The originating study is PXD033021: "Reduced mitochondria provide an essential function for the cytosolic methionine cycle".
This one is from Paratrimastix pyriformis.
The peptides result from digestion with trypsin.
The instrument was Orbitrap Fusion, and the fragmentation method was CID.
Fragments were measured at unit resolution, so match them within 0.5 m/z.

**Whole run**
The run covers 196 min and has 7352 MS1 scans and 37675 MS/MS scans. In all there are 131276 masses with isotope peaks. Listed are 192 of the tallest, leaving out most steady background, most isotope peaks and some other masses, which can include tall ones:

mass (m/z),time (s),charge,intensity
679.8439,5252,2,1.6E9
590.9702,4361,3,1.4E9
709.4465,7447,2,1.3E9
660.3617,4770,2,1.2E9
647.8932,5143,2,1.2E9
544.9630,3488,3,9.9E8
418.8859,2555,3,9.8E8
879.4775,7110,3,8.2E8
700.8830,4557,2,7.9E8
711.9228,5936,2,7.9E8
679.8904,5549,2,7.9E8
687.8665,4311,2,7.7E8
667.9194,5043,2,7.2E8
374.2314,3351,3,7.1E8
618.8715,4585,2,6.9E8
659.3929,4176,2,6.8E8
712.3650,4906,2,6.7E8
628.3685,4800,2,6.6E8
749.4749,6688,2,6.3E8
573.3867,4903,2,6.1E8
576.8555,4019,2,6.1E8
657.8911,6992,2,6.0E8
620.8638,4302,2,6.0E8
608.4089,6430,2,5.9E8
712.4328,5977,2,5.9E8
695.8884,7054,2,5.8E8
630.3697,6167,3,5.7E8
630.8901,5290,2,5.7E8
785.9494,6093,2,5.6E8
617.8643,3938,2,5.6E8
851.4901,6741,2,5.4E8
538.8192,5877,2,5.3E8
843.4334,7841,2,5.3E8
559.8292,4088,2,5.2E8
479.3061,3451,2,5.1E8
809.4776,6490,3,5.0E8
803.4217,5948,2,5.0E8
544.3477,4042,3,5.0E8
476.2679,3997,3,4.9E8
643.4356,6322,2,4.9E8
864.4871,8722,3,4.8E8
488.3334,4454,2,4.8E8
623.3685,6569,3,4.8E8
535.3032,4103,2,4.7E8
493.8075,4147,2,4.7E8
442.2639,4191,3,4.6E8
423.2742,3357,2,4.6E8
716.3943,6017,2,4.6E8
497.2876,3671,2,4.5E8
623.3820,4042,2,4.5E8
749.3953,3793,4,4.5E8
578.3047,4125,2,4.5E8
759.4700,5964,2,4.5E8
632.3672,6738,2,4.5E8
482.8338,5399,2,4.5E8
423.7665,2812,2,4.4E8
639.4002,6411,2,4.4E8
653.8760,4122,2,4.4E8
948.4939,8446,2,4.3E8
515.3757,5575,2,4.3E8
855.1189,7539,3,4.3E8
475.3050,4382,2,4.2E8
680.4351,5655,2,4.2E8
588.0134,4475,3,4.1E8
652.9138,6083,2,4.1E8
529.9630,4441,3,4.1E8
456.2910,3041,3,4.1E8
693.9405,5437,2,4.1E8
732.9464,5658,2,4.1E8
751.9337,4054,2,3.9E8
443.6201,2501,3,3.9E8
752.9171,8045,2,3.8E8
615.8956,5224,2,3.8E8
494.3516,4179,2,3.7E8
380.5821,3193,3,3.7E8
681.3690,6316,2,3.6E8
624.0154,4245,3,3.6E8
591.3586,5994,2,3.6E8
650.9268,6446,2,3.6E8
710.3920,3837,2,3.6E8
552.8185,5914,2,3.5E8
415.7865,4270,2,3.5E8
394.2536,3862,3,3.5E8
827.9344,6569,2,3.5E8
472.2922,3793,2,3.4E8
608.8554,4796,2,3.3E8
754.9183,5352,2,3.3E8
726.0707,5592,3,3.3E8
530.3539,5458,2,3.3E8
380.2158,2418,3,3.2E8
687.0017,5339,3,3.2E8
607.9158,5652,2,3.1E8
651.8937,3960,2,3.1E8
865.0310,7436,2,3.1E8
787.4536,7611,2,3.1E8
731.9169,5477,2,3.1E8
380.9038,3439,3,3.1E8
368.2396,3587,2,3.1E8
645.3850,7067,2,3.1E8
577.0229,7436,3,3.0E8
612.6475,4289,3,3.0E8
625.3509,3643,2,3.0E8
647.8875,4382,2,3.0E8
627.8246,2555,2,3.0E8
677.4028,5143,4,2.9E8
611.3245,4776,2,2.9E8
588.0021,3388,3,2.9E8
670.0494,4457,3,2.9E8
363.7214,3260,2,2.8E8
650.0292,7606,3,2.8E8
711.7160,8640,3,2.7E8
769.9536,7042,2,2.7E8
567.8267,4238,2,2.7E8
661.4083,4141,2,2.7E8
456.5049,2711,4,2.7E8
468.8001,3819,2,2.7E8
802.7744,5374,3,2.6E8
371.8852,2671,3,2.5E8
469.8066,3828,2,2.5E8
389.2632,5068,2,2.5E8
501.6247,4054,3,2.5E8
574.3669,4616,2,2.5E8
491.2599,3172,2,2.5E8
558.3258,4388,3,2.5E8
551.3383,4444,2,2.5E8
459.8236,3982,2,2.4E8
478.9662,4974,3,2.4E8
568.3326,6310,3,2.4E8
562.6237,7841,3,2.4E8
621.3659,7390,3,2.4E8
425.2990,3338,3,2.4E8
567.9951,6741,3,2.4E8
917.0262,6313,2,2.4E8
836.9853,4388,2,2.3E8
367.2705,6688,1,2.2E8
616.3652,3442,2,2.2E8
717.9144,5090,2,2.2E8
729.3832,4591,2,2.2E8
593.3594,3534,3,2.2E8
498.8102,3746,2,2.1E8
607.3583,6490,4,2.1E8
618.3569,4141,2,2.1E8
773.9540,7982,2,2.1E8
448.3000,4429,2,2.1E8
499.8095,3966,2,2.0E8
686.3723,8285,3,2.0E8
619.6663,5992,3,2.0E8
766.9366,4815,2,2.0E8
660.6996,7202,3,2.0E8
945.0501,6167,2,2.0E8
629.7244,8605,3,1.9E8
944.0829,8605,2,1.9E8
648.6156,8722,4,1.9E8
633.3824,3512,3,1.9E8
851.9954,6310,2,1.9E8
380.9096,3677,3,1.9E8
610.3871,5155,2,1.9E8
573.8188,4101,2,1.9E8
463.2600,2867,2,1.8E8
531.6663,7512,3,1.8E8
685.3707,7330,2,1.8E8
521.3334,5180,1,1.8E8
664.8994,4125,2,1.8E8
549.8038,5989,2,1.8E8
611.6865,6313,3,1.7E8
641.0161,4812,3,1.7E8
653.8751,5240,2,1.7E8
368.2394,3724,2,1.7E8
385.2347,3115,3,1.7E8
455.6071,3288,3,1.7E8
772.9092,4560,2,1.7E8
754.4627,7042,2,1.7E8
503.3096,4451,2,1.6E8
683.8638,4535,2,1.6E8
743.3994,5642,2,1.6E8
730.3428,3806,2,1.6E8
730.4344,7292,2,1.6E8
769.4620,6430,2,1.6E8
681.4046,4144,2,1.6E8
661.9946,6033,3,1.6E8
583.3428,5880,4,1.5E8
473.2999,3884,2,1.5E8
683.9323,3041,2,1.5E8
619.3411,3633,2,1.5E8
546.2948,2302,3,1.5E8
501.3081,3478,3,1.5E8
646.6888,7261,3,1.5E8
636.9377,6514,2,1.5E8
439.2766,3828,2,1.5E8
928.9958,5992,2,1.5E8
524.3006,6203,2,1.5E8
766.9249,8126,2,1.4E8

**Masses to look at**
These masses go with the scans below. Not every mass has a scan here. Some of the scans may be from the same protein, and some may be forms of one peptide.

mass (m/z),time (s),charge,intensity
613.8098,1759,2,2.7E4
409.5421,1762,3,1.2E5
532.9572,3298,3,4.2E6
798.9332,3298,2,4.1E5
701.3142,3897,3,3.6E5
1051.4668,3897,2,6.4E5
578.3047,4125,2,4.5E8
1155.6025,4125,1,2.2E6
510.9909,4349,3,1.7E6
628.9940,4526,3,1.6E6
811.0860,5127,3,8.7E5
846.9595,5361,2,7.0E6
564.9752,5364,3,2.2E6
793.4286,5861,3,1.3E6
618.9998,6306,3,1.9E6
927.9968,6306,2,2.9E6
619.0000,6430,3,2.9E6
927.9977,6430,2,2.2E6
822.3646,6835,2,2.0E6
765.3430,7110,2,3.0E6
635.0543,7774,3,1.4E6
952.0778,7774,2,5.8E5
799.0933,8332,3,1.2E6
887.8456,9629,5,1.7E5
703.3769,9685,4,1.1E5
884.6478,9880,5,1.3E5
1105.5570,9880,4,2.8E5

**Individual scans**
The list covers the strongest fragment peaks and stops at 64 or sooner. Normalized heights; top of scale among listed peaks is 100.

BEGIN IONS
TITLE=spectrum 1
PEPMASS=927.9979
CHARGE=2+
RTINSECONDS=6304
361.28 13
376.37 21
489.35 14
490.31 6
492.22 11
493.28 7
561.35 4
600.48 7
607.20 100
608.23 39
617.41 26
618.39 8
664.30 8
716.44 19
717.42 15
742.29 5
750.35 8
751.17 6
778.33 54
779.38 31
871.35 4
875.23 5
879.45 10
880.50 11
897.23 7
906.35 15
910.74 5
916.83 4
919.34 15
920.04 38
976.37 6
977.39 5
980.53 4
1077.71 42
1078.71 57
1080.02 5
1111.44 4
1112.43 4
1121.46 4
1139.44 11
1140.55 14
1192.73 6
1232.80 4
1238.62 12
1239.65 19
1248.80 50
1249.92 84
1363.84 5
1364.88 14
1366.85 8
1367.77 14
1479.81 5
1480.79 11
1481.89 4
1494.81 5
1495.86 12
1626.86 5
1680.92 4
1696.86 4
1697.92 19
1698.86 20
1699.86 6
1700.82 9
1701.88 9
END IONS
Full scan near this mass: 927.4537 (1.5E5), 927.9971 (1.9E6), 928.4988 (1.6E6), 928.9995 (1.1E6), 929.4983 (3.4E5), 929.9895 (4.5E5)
What each peak is: b1 = 361.28 | y1 = 376.37 | y2 = 489.35 | y2 iso1 = 490.31 | b2 = 492.22 | y3-NH3 = 600.48 | b3 = 607.20 | b3 iso1 = 608.23 | y3 = 617.41 | y3 iso1 = 618.39 | b4 = 664.30 | y4 = 716.44 | a5 = 750.35 | b5 = 778.33 | b5 iso1 = 779.38 | y5 = 879.45 | precursor-H2O^2+ = 919.34 | b7 = 976.37 | y6 = 980.53 | y7 = 1077.71 | a8 = 1111.44 | b8-H2O = 1121.46 | b8 = 1139.44 | b9 = 1238.62 | y9 = 1248.80 | y10 = 1363.84 | b11 = 1479.81 | y11 = 1494.81
Ranking:
#1 [TMT6plex]-MMN[Deamidated]GNPTYVQLK[TMT6plex]: very high, 99%

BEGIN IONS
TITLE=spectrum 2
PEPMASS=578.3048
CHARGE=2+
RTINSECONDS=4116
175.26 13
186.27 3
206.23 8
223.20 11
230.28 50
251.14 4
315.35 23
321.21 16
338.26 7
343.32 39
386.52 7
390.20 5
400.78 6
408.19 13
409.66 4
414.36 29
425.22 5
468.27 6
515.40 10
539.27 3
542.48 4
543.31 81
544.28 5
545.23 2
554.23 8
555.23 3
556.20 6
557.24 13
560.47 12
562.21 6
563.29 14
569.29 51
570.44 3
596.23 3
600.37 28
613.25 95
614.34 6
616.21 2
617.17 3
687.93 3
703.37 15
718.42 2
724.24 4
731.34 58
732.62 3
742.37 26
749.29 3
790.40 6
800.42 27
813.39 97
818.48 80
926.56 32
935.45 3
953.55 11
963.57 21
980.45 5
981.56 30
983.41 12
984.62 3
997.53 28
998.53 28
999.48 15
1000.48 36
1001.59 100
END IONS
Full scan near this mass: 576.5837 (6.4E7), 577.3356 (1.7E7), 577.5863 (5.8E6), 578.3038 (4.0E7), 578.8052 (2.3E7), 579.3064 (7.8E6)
What each peak is: y1 = 175.26 | a1 = 315.35 | y2-NH3 = 321.21 | y2 = 338.26 | b1 = 343.32 | y3-NH3 = 408.19 | b2 = 414.36 | y3 = 425.22 | a3 = 515.40 | y4-NH3 = 539.27 | b3 = 543.31 | b3 iso1 = 544.28 | y4 = 556.20 | precursor-H2O^2+ = 569.29 | y5-NH3 = 596.23 | b4 = 600.37 | y5 = 613.25 | y5 iso1 = 614.34 | b5 = 731.34 | y6 = 742.37 | b6-H2O = 800.42 | y7 = 813.39 | b6 = 818.48 | a7 = 953.55 | b7-H2O = 963.57 | b7 = 981.56
Ranking:
#1 [TMT6plex]-LAEGMSYR: very high, 99%

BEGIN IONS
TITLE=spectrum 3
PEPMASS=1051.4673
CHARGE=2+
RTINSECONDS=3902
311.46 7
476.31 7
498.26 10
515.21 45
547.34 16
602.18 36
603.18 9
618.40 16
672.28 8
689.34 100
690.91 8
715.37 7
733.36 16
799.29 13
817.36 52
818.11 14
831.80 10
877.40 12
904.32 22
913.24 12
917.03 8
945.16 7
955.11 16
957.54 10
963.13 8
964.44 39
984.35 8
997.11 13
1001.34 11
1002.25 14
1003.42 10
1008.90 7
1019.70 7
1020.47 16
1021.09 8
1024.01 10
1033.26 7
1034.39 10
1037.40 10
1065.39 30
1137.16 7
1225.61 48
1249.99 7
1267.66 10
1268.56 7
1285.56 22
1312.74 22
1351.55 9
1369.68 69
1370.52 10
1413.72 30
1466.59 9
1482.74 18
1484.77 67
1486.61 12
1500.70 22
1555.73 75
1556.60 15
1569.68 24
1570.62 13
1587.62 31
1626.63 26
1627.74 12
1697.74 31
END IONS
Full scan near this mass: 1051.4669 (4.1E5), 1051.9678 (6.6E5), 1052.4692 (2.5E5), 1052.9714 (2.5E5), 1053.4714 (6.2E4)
What each peak is: b4 = 476.31 | y4-NH3 = 498.26 | y4 = 515.21 | b5 = 547.34 | y5 = 602.18 | y5 iso1 = 603.18 | b6 = 618.40 | y6-NH3 = 672.28 | y6 = 689.34 | b7-H2O = 715.37 | b7 = 733.36 | y7-H2O = 799.29 | y7 = 817.36 | b9 = 877.40 | y8 = 964.44 | b10-NH3 = 1020.47 | b10 = 1037.40 | y9 = 1065.39 | y10 = 1225.61 | b12-H2O = 1267.66 | b12 = 1285.56 | y11 = 1312.74 | y12-H2O = 1351.55 | y12 = 1369.68 | y12 iso1 = 1370.52 | b13 = 1413.72 | y13-H2O = 1466.59 | b14-H2O = 1482.74 | y13 = 1484.77 | b14 = 1500.70 | y14 = 1555.73 | y14 iso1 = 1556.60 | b15-H2O = 1569.68 | b15 = 1587.62 | y15 = 1626.63 | y15 iso1 = 1627.74 | y16 = 1697.74
Ranking:
#1 YLQAAADGSC[Carbamidomethyl]TFQSSPNER: very high, 99%

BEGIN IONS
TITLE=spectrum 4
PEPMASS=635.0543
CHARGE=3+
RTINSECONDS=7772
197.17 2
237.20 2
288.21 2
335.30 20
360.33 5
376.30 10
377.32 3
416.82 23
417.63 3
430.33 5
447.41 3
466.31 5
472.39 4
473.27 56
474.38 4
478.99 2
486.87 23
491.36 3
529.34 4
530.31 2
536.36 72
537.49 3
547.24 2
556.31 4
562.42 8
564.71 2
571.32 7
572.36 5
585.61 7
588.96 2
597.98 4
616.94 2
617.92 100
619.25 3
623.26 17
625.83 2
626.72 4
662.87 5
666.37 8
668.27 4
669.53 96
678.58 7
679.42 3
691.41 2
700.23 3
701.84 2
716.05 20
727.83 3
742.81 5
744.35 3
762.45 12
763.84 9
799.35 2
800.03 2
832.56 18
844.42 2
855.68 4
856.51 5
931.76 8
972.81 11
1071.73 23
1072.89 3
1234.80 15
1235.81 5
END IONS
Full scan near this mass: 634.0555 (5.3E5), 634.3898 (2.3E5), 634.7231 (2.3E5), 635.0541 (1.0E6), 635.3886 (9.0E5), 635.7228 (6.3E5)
What each peak is: y4^2+ = 335.30 | y1 = 376.30 | y1 iso1 = 377.32 | y5^2+ = 416.82 | b6^2+ = 430.33 | y6^2+ = 466.31 | y2 = 473.27 | y2 iso1 = 474.38 | b7^2+ = 486.87 | b3-H2O = 529.34 | b8^2+ = 536.36 | y8-H2O^2+ = 562.42 | b9^2+ = 617.92 | b10^2+ = 666.37 | y4 = 669.53 | b11^2+ = 716.05 | b5 = 762.45 | y5 = 832.56 | y6 = 931.76 | b7 = 972.81 | b8 = 1071.73 | b8 iso1 = 1072.89 | b9 = 1234.80 | b9 iso1 = 1235.81
Ranking:
#1 [TMT6plex]-GIFSQPIVYPVPK[TMT6plex]: very high, 99%

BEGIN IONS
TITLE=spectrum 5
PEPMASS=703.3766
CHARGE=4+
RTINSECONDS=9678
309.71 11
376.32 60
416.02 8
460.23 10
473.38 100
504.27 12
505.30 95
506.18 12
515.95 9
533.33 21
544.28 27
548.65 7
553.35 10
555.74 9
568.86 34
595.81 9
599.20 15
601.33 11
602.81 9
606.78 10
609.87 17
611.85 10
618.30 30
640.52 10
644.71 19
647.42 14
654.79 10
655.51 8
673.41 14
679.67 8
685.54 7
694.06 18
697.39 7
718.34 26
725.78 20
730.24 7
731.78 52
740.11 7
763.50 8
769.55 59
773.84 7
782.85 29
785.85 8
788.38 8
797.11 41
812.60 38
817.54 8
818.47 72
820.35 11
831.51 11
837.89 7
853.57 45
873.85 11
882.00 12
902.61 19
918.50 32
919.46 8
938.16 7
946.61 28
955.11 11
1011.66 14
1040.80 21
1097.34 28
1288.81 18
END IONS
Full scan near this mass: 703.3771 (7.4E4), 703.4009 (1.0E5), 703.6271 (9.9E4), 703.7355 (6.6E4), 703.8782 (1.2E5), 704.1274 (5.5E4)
What each peak is: y3^2+ = 309.71 | y1 = 376.32 | y2 = 505.30 | y2 iso1 = 506.18 | y8^2+ = 553.35 | b9^2+ = 568.86 | y9^2+ = 609.87 | y3 = 618.30 | y4 or b12-H2O^2+ = 731.78 | b13^2+ = 797.11 | b6 = 831.51 | y13^2+ = 837.89 | b14^2+ = 853.57 | y14^2+ = 873.85 | b15^2+ = 882.00 | b7 or y6-NH3 = 902.61 | y15^2+ = 955.11 | b19^2+ = 1097.34
Ranking:
#1 [TMT6plex]-VC[Carbamidomethyl]GEGVAYASQQILGEMGLLEK[TMT6plex]: very high, 99%

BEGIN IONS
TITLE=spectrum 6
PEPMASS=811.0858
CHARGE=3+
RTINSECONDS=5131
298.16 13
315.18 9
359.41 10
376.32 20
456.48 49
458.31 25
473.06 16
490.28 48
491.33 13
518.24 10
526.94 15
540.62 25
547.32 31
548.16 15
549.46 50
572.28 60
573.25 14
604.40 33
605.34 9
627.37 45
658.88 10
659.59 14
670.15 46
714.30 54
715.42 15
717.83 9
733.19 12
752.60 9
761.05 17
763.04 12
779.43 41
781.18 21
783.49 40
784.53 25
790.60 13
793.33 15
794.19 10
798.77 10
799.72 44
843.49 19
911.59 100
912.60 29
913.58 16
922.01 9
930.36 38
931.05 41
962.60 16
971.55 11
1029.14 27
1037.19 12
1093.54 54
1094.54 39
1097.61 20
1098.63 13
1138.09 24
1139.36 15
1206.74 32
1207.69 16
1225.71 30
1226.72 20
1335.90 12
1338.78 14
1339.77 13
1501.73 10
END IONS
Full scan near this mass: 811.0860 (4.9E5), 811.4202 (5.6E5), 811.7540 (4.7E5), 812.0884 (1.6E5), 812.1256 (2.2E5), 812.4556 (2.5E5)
What each peak is: y1 = 376.32 | b6^2+ = 456.48 | b2 = 458.31 | y2 = 490.28 | y2 iso1 = 491.33 | y7^2+ = 547.32 | b7^2+ = 549.46 | b3 = 572.28 | b3 iso1 = 573.25 | y3 = 627.37 | y14^3+ or y9-H2O^2+ = 658.88 | b9^2+ = 670.15 | y4 = 714.30 | y4 iso1 = 715.42 | y10^2+ = 761.05 | b5 = 783.49 | b5 iso1 = 784.53 | y5 = 843.49 | b6 = 911.59 | b6 iso1 = 912.60 | y6 or y13^2+ = 930.36 | b14-H2O^2+ = 962.60 | b14^2+ = 971.55 | y15^2+ = 1037.19 | y7 = 1093.54 | y7 iso1 = 1094.54 | b7 = 1097.61 | b7 iso1 = 1098.63 | y8 = 1206.74 | y8 iso1 = 1207.69 | b8 = 1225.71 | b8 iso1 = 1226.72 | b9 = 1338.78 | b9 iso1 = 1339.77 | b10 = 1501.73
Ranking:
#1 [TMT6plex]-EVNPNQWQIYSESHNK[TMT6plex]: very high, 99%

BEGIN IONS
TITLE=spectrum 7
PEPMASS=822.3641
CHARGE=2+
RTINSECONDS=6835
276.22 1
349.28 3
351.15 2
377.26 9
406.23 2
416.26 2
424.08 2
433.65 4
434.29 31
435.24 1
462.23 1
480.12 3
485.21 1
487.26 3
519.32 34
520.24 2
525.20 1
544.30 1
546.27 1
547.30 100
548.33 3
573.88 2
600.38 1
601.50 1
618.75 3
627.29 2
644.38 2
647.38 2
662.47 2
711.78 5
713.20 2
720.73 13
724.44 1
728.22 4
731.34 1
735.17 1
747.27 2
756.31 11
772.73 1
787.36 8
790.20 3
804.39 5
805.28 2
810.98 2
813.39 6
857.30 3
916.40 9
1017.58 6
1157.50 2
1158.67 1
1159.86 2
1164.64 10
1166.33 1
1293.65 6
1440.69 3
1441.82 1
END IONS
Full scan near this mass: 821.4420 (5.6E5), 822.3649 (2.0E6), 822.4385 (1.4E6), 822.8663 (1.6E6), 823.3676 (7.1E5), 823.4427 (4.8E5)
What each peak is: y3 = 351.15 | b2 = 416.26 | y4 = 480.12 | b3 = 487.26 | b4 = 544.30 | y5 = 627.29 | y6 = 728.22 | b6 = 787.36 | precursor-H2O^2+ = 813.39 | y7 = 857.30 | b7 = 916.40 | b8 = 1017.58 | b9 = 1164.64 | b10 = 1293.65 | b11 = 1440.69 | b11 iso1 = 1441.82
Ranking:
#1 [TMT6plex]-DAAGGWETFEM[Oxidation]AN: very high, 99%

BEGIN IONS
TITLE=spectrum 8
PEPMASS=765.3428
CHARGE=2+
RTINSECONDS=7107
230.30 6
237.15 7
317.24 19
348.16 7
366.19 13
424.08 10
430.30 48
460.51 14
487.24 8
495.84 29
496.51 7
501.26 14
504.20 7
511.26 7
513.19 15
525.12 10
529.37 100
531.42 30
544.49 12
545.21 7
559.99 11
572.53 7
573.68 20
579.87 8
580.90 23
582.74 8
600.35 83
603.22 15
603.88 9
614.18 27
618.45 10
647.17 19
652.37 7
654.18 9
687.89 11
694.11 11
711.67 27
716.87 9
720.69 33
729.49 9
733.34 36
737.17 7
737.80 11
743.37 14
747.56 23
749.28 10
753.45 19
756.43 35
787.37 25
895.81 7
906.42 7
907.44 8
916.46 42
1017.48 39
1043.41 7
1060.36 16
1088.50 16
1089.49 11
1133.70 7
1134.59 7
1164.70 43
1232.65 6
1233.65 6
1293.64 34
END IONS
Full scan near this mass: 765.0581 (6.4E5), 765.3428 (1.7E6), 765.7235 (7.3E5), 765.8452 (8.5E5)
Relative to scan 7, the neutral mass is about 114.04 Da lighter. Recurring here: that scan's b3, b6, b7, b8, b9 and b10. Moved by the same mass: that scan's y3 to 237.15 (y2 here), y4 to 366.19 (y3 here), y5 to 513.19 (y4 here), y6 to 614.18 (y5 here), y7 to 743.37 (y6 here).
What each peak is: y2 = 237.15 | a1 = 317.24 | y3-H2O = 348.16 | y3 = 366.19 | b3 = 487.24 | y4 = 513.19 | y5 = 614.18 | y6 = 743.37 | precursor-H2O^2+ = 756.43 | b6 = 787.37 | b7 = 916.46 | b8 = 1017.48 | y9 = 1043.41 | b9 = 1164.70 | b10 = 1293.64
Ranking:
#1 [TMT6plex]-DAAGGWETFEM[Oxidation]A: very high, 99%

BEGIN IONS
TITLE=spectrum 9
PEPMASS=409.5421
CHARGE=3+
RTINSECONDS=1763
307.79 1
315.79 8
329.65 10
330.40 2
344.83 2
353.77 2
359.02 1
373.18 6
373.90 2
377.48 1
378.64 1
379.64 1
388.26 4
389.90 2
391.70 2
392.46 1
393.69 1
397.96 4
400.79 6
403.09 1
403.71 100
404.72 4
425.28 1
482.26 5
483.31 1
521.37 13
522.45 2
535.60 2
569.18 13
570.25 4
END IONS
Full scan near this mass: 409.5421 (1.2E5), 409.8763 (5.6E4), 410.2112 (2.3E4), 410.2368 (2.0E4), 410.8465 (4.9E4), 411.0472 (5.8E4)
What each peak is: b4^2+ = 329.65 | b5^2+ = 373.18 | precursor-H2O^3+ = 403.71 | y4 = 482.26 | y4 iso1 = 483.31 | b3 = 521.37 | b3 iso1 = 522.45 | y5 = 569.18 | y5 iso1 = 570.25
Ranking:
#1 [TMT6plex]-AGYHSGYSR: very high, 99%

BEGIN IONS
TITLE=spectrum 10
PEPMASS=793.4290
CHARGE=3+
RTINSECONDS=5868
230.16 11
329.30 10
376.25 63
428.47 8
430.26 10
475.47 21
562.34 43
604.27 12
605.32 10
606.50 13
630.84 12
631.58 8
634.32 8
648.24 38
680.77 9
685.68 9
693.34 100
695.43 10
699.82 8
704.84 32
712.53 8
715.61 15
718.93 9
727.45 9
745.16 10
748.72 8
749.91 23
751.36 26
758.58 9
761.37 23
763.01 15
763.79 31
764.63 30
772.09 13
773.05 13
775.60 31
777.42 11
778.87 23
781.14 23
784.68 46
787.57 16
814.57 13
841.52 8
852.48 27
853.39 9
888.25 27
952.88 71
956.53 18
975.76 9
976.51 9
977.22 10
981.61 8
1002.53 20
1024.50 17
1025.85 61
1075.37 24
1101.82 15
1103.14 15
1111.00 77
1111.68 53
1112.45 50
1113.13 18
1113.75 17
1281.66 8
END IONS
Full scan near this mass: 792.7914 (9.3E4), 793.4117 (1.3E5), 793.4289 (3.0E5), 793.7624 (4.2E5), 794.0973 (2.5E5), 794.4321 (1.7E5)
What each peak is: b1 = 329.30 | y1 = 376.25 | b2 = 428.47 | y2 = 475.47 | y3 = 604.27 | b10^2+ = 606.50 | b11^2+ = 699.82 | y11^2+ = 712.53 | y4 = 751.36 | y12^2+ = 761.37 | b12^2+ = 763.79 | precursor-H2O^3+ = 787.57 | b13^2+ = 814.57 | b5-NH3 = 841.52 | y5 = 852.48 | y5 iso1 = 853.39 | b14^2+ = 888.25 | b15^2+ = 952.88 | y6 = 981.61 | y16^2+ = 1025.85 | y9 = 1281.66
Ranking:
#1 [TMT6plex]-VVC[Carbamidomethyl]NRPAAGGWETFEVK[TMT6plex]: very high, 99%

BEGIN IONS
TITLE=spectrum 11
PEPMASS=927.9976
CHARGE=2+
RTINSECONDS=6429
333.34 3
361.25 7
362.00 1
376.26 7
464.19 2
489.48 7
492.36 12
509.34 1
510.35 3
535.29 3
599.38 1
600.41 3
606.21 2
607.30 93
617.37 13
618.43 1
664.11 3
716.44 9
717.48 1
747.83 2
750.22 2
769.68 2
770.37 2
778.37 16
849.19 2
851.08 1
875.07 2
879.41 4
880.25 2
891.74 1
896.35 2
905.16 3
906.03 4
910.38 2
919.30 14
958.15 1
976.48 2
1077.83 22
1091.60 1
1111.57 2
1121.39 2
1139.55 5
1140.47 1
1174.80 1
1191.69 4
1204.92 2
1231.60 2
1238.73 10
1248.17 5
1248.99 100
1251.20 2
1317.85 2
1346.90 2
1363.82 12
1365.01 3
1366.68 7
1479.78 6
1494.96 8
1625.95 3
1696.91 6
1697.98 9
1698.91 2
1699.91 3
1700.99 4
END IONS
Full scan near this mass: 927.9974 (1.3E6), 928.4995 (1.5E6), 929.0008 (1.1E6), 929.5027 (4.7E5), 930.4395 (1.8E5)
The same precursor as scan 1, but 2 min later. The peaks in common include scan 1's y2, y3, y4, y5, y7, y9, y10 and y11.
What each peak is: a1 = 333.34 | b1 = 361.25 | y1 = 376.26 | y2 = 489.48 | b2 = 492.36 | y3-NH3 = 600.41 | b3 = 607.30 | y3 = 617.37 | y3 iso1 = 618.43 | b4 = 664.11 | y4 = 716.44 | y4 iso1 = 717.48 | a5 = 750.22 | b5 = 778.37 | y5 = 879.41 | y5 iso1 = 880.25 | precursor-H2O^2+ = 919.30 | b7 = 976.48 | y7 = 1077.83 | b8 = 1139.55 | b8 iso1 = 1140.47 | y8 = 1191.69 | y9-NH3 = 1231.60 | b9 = 1238.73 | y9 = 1248.99 | y10 = 1363.82 | y10 iso1 = 1365.01 | b10 = 1366.68 | b11 = 1479.78 | y11 = 1494.96
Ranking:
#1 [TMT6plex]-MMN[Deamidated]GNPTYVQLK[TMT6plex]: very high, 98%

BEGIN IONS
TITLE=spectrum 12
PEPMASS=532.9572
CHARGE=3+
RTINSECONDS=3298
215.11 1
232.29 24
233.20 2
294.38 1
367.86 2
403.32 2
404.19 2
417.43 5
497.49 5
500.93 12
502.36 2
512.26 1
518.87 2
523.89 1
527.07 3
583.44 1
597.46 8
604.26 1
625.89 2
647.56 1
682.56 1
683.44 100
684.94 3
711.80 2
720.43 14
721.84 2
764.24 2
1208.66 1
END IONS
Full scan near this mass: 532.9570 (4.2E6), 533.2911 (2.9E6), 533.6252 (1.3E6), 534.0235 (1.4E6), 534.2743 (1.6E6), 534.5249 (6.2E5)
What each peak is: y2 = 232.29 | b2^2+ = 367.86 | b3^2+ = 417.43 | precursor-H2O^3+ = 527.07 | b6^2+ = 597.46 | y6 = 604.26 | b8^2+ = 683.44 | y7 = 764.24
Ranking:
#1 [TMT6plex]-K[TMT6plex]FVC[Carbamidomethyl]AEGDGR: very high, 99%

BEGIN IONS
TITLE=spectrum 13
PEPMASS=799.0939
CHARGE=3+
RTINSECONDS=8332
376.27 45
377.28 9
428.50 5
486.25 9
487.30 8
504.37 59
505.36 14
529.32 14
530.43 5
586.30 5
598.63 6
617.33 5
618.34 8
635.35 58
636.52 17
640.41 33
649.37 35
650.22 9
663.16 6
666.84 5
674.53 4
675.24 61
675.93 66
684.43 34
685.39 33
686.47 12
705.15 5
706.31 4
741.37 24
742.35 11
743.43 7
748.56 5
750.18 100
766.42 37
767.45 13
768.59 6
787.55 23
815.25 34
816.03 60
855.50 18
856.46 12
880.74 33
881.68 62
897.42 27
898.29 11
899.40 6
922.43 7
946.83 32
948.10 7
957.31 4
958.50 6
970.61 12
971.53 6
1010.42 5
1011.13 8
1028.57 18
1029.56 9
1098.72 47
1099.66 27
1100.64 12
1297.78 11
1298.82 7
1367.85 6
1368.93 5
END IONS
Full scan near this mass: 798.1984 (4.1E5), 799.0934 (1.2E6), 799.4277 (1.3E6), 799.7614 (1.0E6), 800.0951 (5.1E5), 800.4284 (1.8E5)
What each peak is: y1 = 376.27 | y1 iso1 = 377.28 | y2-H2O or b8^2+ = 486.25 | y2 = 504.37 | y2 iso1 = 505.36 | b3 = 529.32 | b3 iso1 = 530.43 | b4 = 586.30 | b10^2+ = 598.63 | y3-H2O = 617.33 | y3-NH3 = 618.34 | y3 = 635.35 | y3 iso1 = 636.52 | y9^2+ or b11^2+ = 649.37 | b12^2+ = 684.43 | b13-H2O^2+ or b13-NH3^2+ = 741.37 | b13^2+ = 750.18 | y4 = 766.42 | y4 iso1 = 767.45 | b14^2+ = 815.25 | b7 = 855.50 | b7 iso1 = 856.46 | b15^2+ = 880.74 | y5 = 897.42 | y5 iso1 = 898.29 | b16^2+ = 946.83 | b8 = 970.61 | b8 iso1 = 971.53 | y6 = 1028.57 | y6 iso1 = 1029.56 | b9 = 1098.72 | y9 = 1297.78 | y9 iso1 = 1298.82 | b12 = 1367.85 | b12 iso1 = 1368.93
Ranking:
#1 [TMT6plex]-SLVGVGIDQPTAMMMMQK[TMT6plex]: very high, 99%

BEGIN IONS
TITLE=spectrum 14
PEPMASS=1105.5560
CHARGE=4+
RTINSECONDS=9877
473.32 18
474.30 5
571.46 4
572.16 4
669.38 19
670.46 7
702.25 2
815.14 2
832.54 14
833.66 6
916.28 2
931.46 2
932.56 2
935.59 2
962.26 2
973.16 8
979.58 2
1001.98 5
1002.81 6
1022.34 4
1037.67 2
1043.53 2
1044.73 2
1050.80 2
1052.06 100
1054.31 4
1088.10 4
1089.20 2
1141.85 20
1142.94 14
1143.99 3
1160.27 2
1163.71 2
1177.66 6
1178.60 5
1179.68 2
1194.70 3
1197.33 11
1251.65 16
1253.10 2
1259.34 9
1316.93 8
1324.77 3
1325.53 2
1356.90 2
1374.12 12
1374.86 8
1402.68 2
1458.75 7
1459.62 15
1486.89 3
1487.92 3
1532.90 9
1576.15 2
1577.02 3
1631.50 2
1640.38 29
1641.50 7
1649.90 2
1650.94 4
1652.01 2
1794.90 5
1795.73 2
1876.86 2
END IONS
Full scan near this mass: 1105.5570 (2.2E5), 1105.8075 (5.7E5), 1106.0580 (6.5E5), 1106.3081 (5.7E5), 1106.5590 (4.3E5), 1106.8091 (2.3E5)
Relative to scan 4, this peptide measures about 2516.05 Da heavier. The peaks in common include that scan's y2, y4 and y5.
What each peak is: y2 = 473.32 | y2 iso1 = 474.30 | y8^2+ = 571.46 | y4 = 669.38 | y4 iso1 = 670.46 | y5 = 832.54 | y5 iso1 = 833.66 | b7 = 916.28 | b16^2+ = 1001.98 | y8 = 1141.85 | y8 iso1 = 1142.94 | y9-H2O = 1251.65 | y10 = 1356.90 | b25^2+ = 1458.75 | y11-NH3 = 1486.89 | y11-NH3 iso1 = 1487.92
Ranking:
#1 [TMT6plex]-DAAGGWETFEMANHQQVPGMEMVGIFSQPIVYPVPK[TMT6plex]: high, 90%

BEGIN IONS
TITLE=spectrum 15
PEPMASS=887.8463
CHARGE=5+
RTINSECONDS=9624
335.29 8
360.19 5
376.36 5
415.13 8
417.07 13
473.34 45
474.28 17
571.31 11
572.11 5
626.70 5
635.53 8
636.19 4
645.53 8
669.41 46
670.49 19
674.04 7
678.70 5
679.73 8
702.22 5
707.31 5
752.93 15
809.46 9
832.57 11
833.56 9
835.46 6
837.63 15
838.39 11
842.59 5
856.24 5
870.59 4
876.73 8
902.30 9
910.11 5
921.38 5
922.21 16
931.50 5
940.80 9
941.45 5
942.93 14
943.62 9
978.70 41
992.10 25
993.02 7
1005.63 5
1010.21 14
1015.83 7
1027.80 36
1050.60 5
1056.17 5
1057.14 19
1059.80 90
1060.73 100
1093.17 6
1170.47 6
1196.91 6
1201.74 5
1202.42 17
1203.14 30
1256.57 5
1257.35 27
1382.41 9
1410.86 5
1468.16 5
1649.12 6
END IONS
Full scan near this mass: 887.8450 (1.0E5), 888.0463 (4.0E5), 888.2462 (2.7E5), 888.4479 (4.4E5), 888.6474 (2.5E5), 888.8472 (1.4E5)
Relative to scan 14, this peptide measures about 16.00 Da heavier. Recurring here: that scan's y2, y4, y5 and y8^2+. Moved by the same mass, divided by the ion's charge: that scan's b16^2+ to 1010.21.
What each peak is: y4^2+ = 335.29 | y1 = 376.36 | y5^2+ = 417.07 | y2 = 473.34 | y2 iso1 = 474.28 | y8^2+ = 571.31 | y9^2+ = 635.53 | y4 = 669.41 | y4 iso1 = 670.49 | y11^2+ = 752.93 | y12^2+ = 809.46 | y5 = 832.57 | y13^2+ = 837.63 | y6 = 931.50 | b16^2+ = 1010.21 | b17^2+ = 1059.80 | b20^2+ = 1202.42
Ranking:
#1 [TMT6plex]-DAAGGWETFEM[Oxidation]ANHQQVPGMEMVGIFSQPIVYPVPK[TMT6plex]: moderate, 75%
#2 [TMT6plex]-DAAGGWETFEMANHQQVPGM[Oxidation]EMVGIFSQPIVYPVPK[TMT6plex]: very low, 5%
#3 [TMT6plex]-DAAGGWETFEMANHQQVPGMEM[Oxidation]VGIFSQPIVYPVPK[TMT6plex]: very low, 5%
Localization is not certain.

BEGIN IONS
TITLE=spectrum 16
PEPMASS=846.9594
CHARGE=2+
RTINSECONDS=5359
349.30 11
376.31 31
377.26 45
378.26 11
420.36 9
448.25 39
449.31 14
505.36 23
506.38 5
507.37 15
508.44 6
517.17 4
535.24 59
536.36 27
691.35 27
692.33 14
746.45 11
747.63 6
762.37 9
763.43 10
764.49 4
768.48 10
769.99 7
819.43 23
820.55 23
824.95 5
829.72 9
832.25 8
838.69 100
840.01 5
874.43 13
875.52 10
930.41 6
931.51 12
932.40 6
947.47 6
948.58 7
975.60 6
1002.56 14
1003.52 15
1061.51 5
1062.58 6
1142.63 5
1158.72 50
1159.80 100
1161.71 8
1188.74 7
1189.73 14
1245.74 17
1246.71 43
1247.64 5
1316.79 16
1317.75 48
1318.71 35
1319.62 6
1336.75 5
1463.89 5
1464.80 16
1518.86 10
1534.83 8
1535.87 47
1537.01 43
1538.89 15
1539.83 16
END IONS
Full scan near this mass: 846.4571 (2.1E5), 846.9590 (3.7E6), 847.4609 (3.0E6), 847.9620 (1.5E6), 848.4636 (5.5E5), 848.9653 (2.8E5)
What each peak is: a1 = 349.30 | y1 = 376.31 | b1 = 377.26 | b1 iso1 = 378.26 | a2 = 420.36 | b2 = 448.25 | b2 iso1 = 449.31 | y2 = 505.36 | y2 iso1 = 506.38 | a3 = 507.37 | b3-H2O = 517.17 | b3 = 535.24 | b3 iso1 = 536.36 | y3 = 691.35 | y3 iso1 = 692.33 | b5 = 746.45 | b5 iso1 = 747.63 | y4 = 762.37 | y5 = 819.43 | b6 = 874.43 | y6-NH3 = 930.41 | b7 = 931.51 | b7 iso1 = 932.40 | y6 = 947.47 | b8 = 1002.56 | y7 = 1061.51 | y8 = 1158.72 | b9 = 1188.74 | y9 = 1245.74 | y10 = 1316.79 | b10 = 1317.75 | b10 iso1 = 1318.71
Ranking:
#1 [TMT6plex]-FASPNQGAWEK[TMT6plex]: very high, 99%

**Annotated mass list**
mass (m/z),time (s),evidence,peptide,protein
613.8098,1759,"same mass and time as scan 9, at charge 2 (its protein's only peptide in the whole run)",[TMT6plex]-AGYHSGYSR,Transmembrane 9 superfamily member (A0ABQ8ULA8) (rests on one peptide)
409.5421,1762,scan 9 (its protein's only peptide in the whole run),[TMT6plex]-AGYHSGYSR,Transmembrane 9 superfamily member (A0ABQ8ULA8) (rests on one peptide)
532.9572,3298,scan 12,[TMT6plex]-K[TMT6plex]FVC[Carbamidomethyl]AEGDGR,Fascin-like domain-containing protein (A0ABQ8UF56)
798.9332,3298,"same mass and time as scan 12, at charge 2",[TMT6plex]-K[TMT6plex]FVC[Carbamidomethyl]AEGDGR,Fascin-like domain-containing protein (A0ABQ8UF56)
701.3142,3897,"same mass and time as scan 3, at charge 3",YLQAAADGSC[Carbamidomethyl]TFQSSPNER,Fascin-like domain-containing protein (A0ABQ8UF56)
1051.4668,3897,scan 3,YLQAAADGSC[Carbamidomethyl]TFQSSPNER,Fascin-like domain-containing protein (A0ABQ8UF56)
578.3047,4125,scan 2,[TMT6plex]-LAEGMSYR,40S ribosomal protein S27 (A0ABQ8UUK6)
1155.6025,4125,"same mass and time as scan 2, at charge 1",[TMT6plex]-LAEGMSYR,40S ribosomal protein S27 (A0ABQ8UUK6)
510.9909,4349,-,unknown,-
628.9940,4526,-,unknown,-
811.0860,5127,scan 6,[TMT6plex]-EVNPNQWQIYSESHNK[TMT6plex],Fascin-like domain-containing protein (A0ABQ8UF56)
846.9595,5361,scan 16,[TMT6plex]-FASPNQGAWEK[TMT6plex],Fascin-like domain-containing protein (A0ABQ8UF56)
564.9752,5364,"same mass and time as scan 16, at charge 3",[TMT6plex]-FASPNQGAWEK[TMT6plex],Fascin-like domain-containing protein (A0ABQ8UF56)
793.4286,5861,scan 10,[TMT6plex]-VVC[Carbamidomethyl]NRPAAGGWETFEVK[TMT6plex],Fascin-like domain-containing protein (A0ABQ8UF56)
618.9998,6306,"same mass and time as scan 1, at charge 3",[TMT6plex]-MMN[Deamidated]GNPTYVQLK[TMT6plex],Fascin-like domain-containing protein (A0ABQ8UF56)
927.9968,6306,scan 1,[TMT6plex]-MMN[Deamidated]GNPTYVQLK[TMT6plex],Fascin-like domain-containing protein (A0ABQ8UF56)
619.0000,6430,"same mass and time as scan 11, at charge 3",[TMT6plex]-MMN[Deamidated]GNPTYVQLK[TMT6plex],Fascin-like domain-containing protein (A0ABQ8UF56)
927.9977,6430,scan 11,[TMT6plex]-MMN[Deamidated]GNPTYVQLK[TMT6plex],Fascin-like domain-containing protein (A0ABQ8UF56)
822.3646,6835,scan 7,[TMT6plex]-DAAGGWETFEM[Oxidation]AN,Fascin-like domain-containing protein (A0ABQ8UF56)
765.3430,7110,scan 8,[TMT6plex]-DAAGGWETFEM[Oxidation]A,Fascin-like domain-containing protein (A0ABQ8UF56)
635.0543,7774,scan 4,[TMT6plex]-GIFSQPIVYPVPK[TMT6plex],Fascin-like domain-containing protein (A0ABQ8UF56)
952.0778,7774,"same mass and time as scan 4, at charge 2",[TMT6plex]-GIFSQPIVYPVPK[TMT6plex],Fascin-like domain-containing protein (A0ABQ8UF56)
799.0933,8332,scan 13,[TMT6plex]-SLVGVGIDQPTAMMMMQK[TMT6plex],Fascin-like domain-containing protein (A0ABQ8UF56)
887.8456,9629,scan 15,[TMT6plex]-DAAGGWETFEM[Oxidation]ANHQQVPGMEMVGIFSQPIVYPVPK[TMT6plex] (site uncertain),Fascin-like domain-containing protein (A0ABQ8UF56)
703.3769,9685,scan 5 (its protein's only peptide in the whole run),[TMT6plex]-VC[Carbamidomethyl]GEGVAYASQQILGEMGLLEK[TMT6plex],Conditioned medium factor receptor 1 (A0ABQ8UBP1) (rests on one peptide)
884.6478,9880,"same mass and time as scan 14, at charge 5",[TMT6plex]-DAAGGWETFEMANHQQVPGMEMVGIFSQPIVYPVPK[TMT6plex],Fascin-like domain-containing protein (A0ABQ8UF56)
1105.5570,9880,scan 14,[TMT6plex]-DAAGGWETFEMANHQQVPGMEMVGIFSQPIVYPVPK[TMT6plex],Fascin-like domain-containing protein (A0ABQ8UF56)

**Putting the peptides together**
- Scans 1, 3, 4, 6, 7, 8, 10, 11, 12, 13, 14, 15 and 16: 11 peptides of Fascin-like domain-containing protein (PAPYR_8497, A0ABQ8UF56). These scans cover residues 39-56, 78-89, 239-248, 266-300, 336-371, 437-447 and 476-492 of its 493 residues.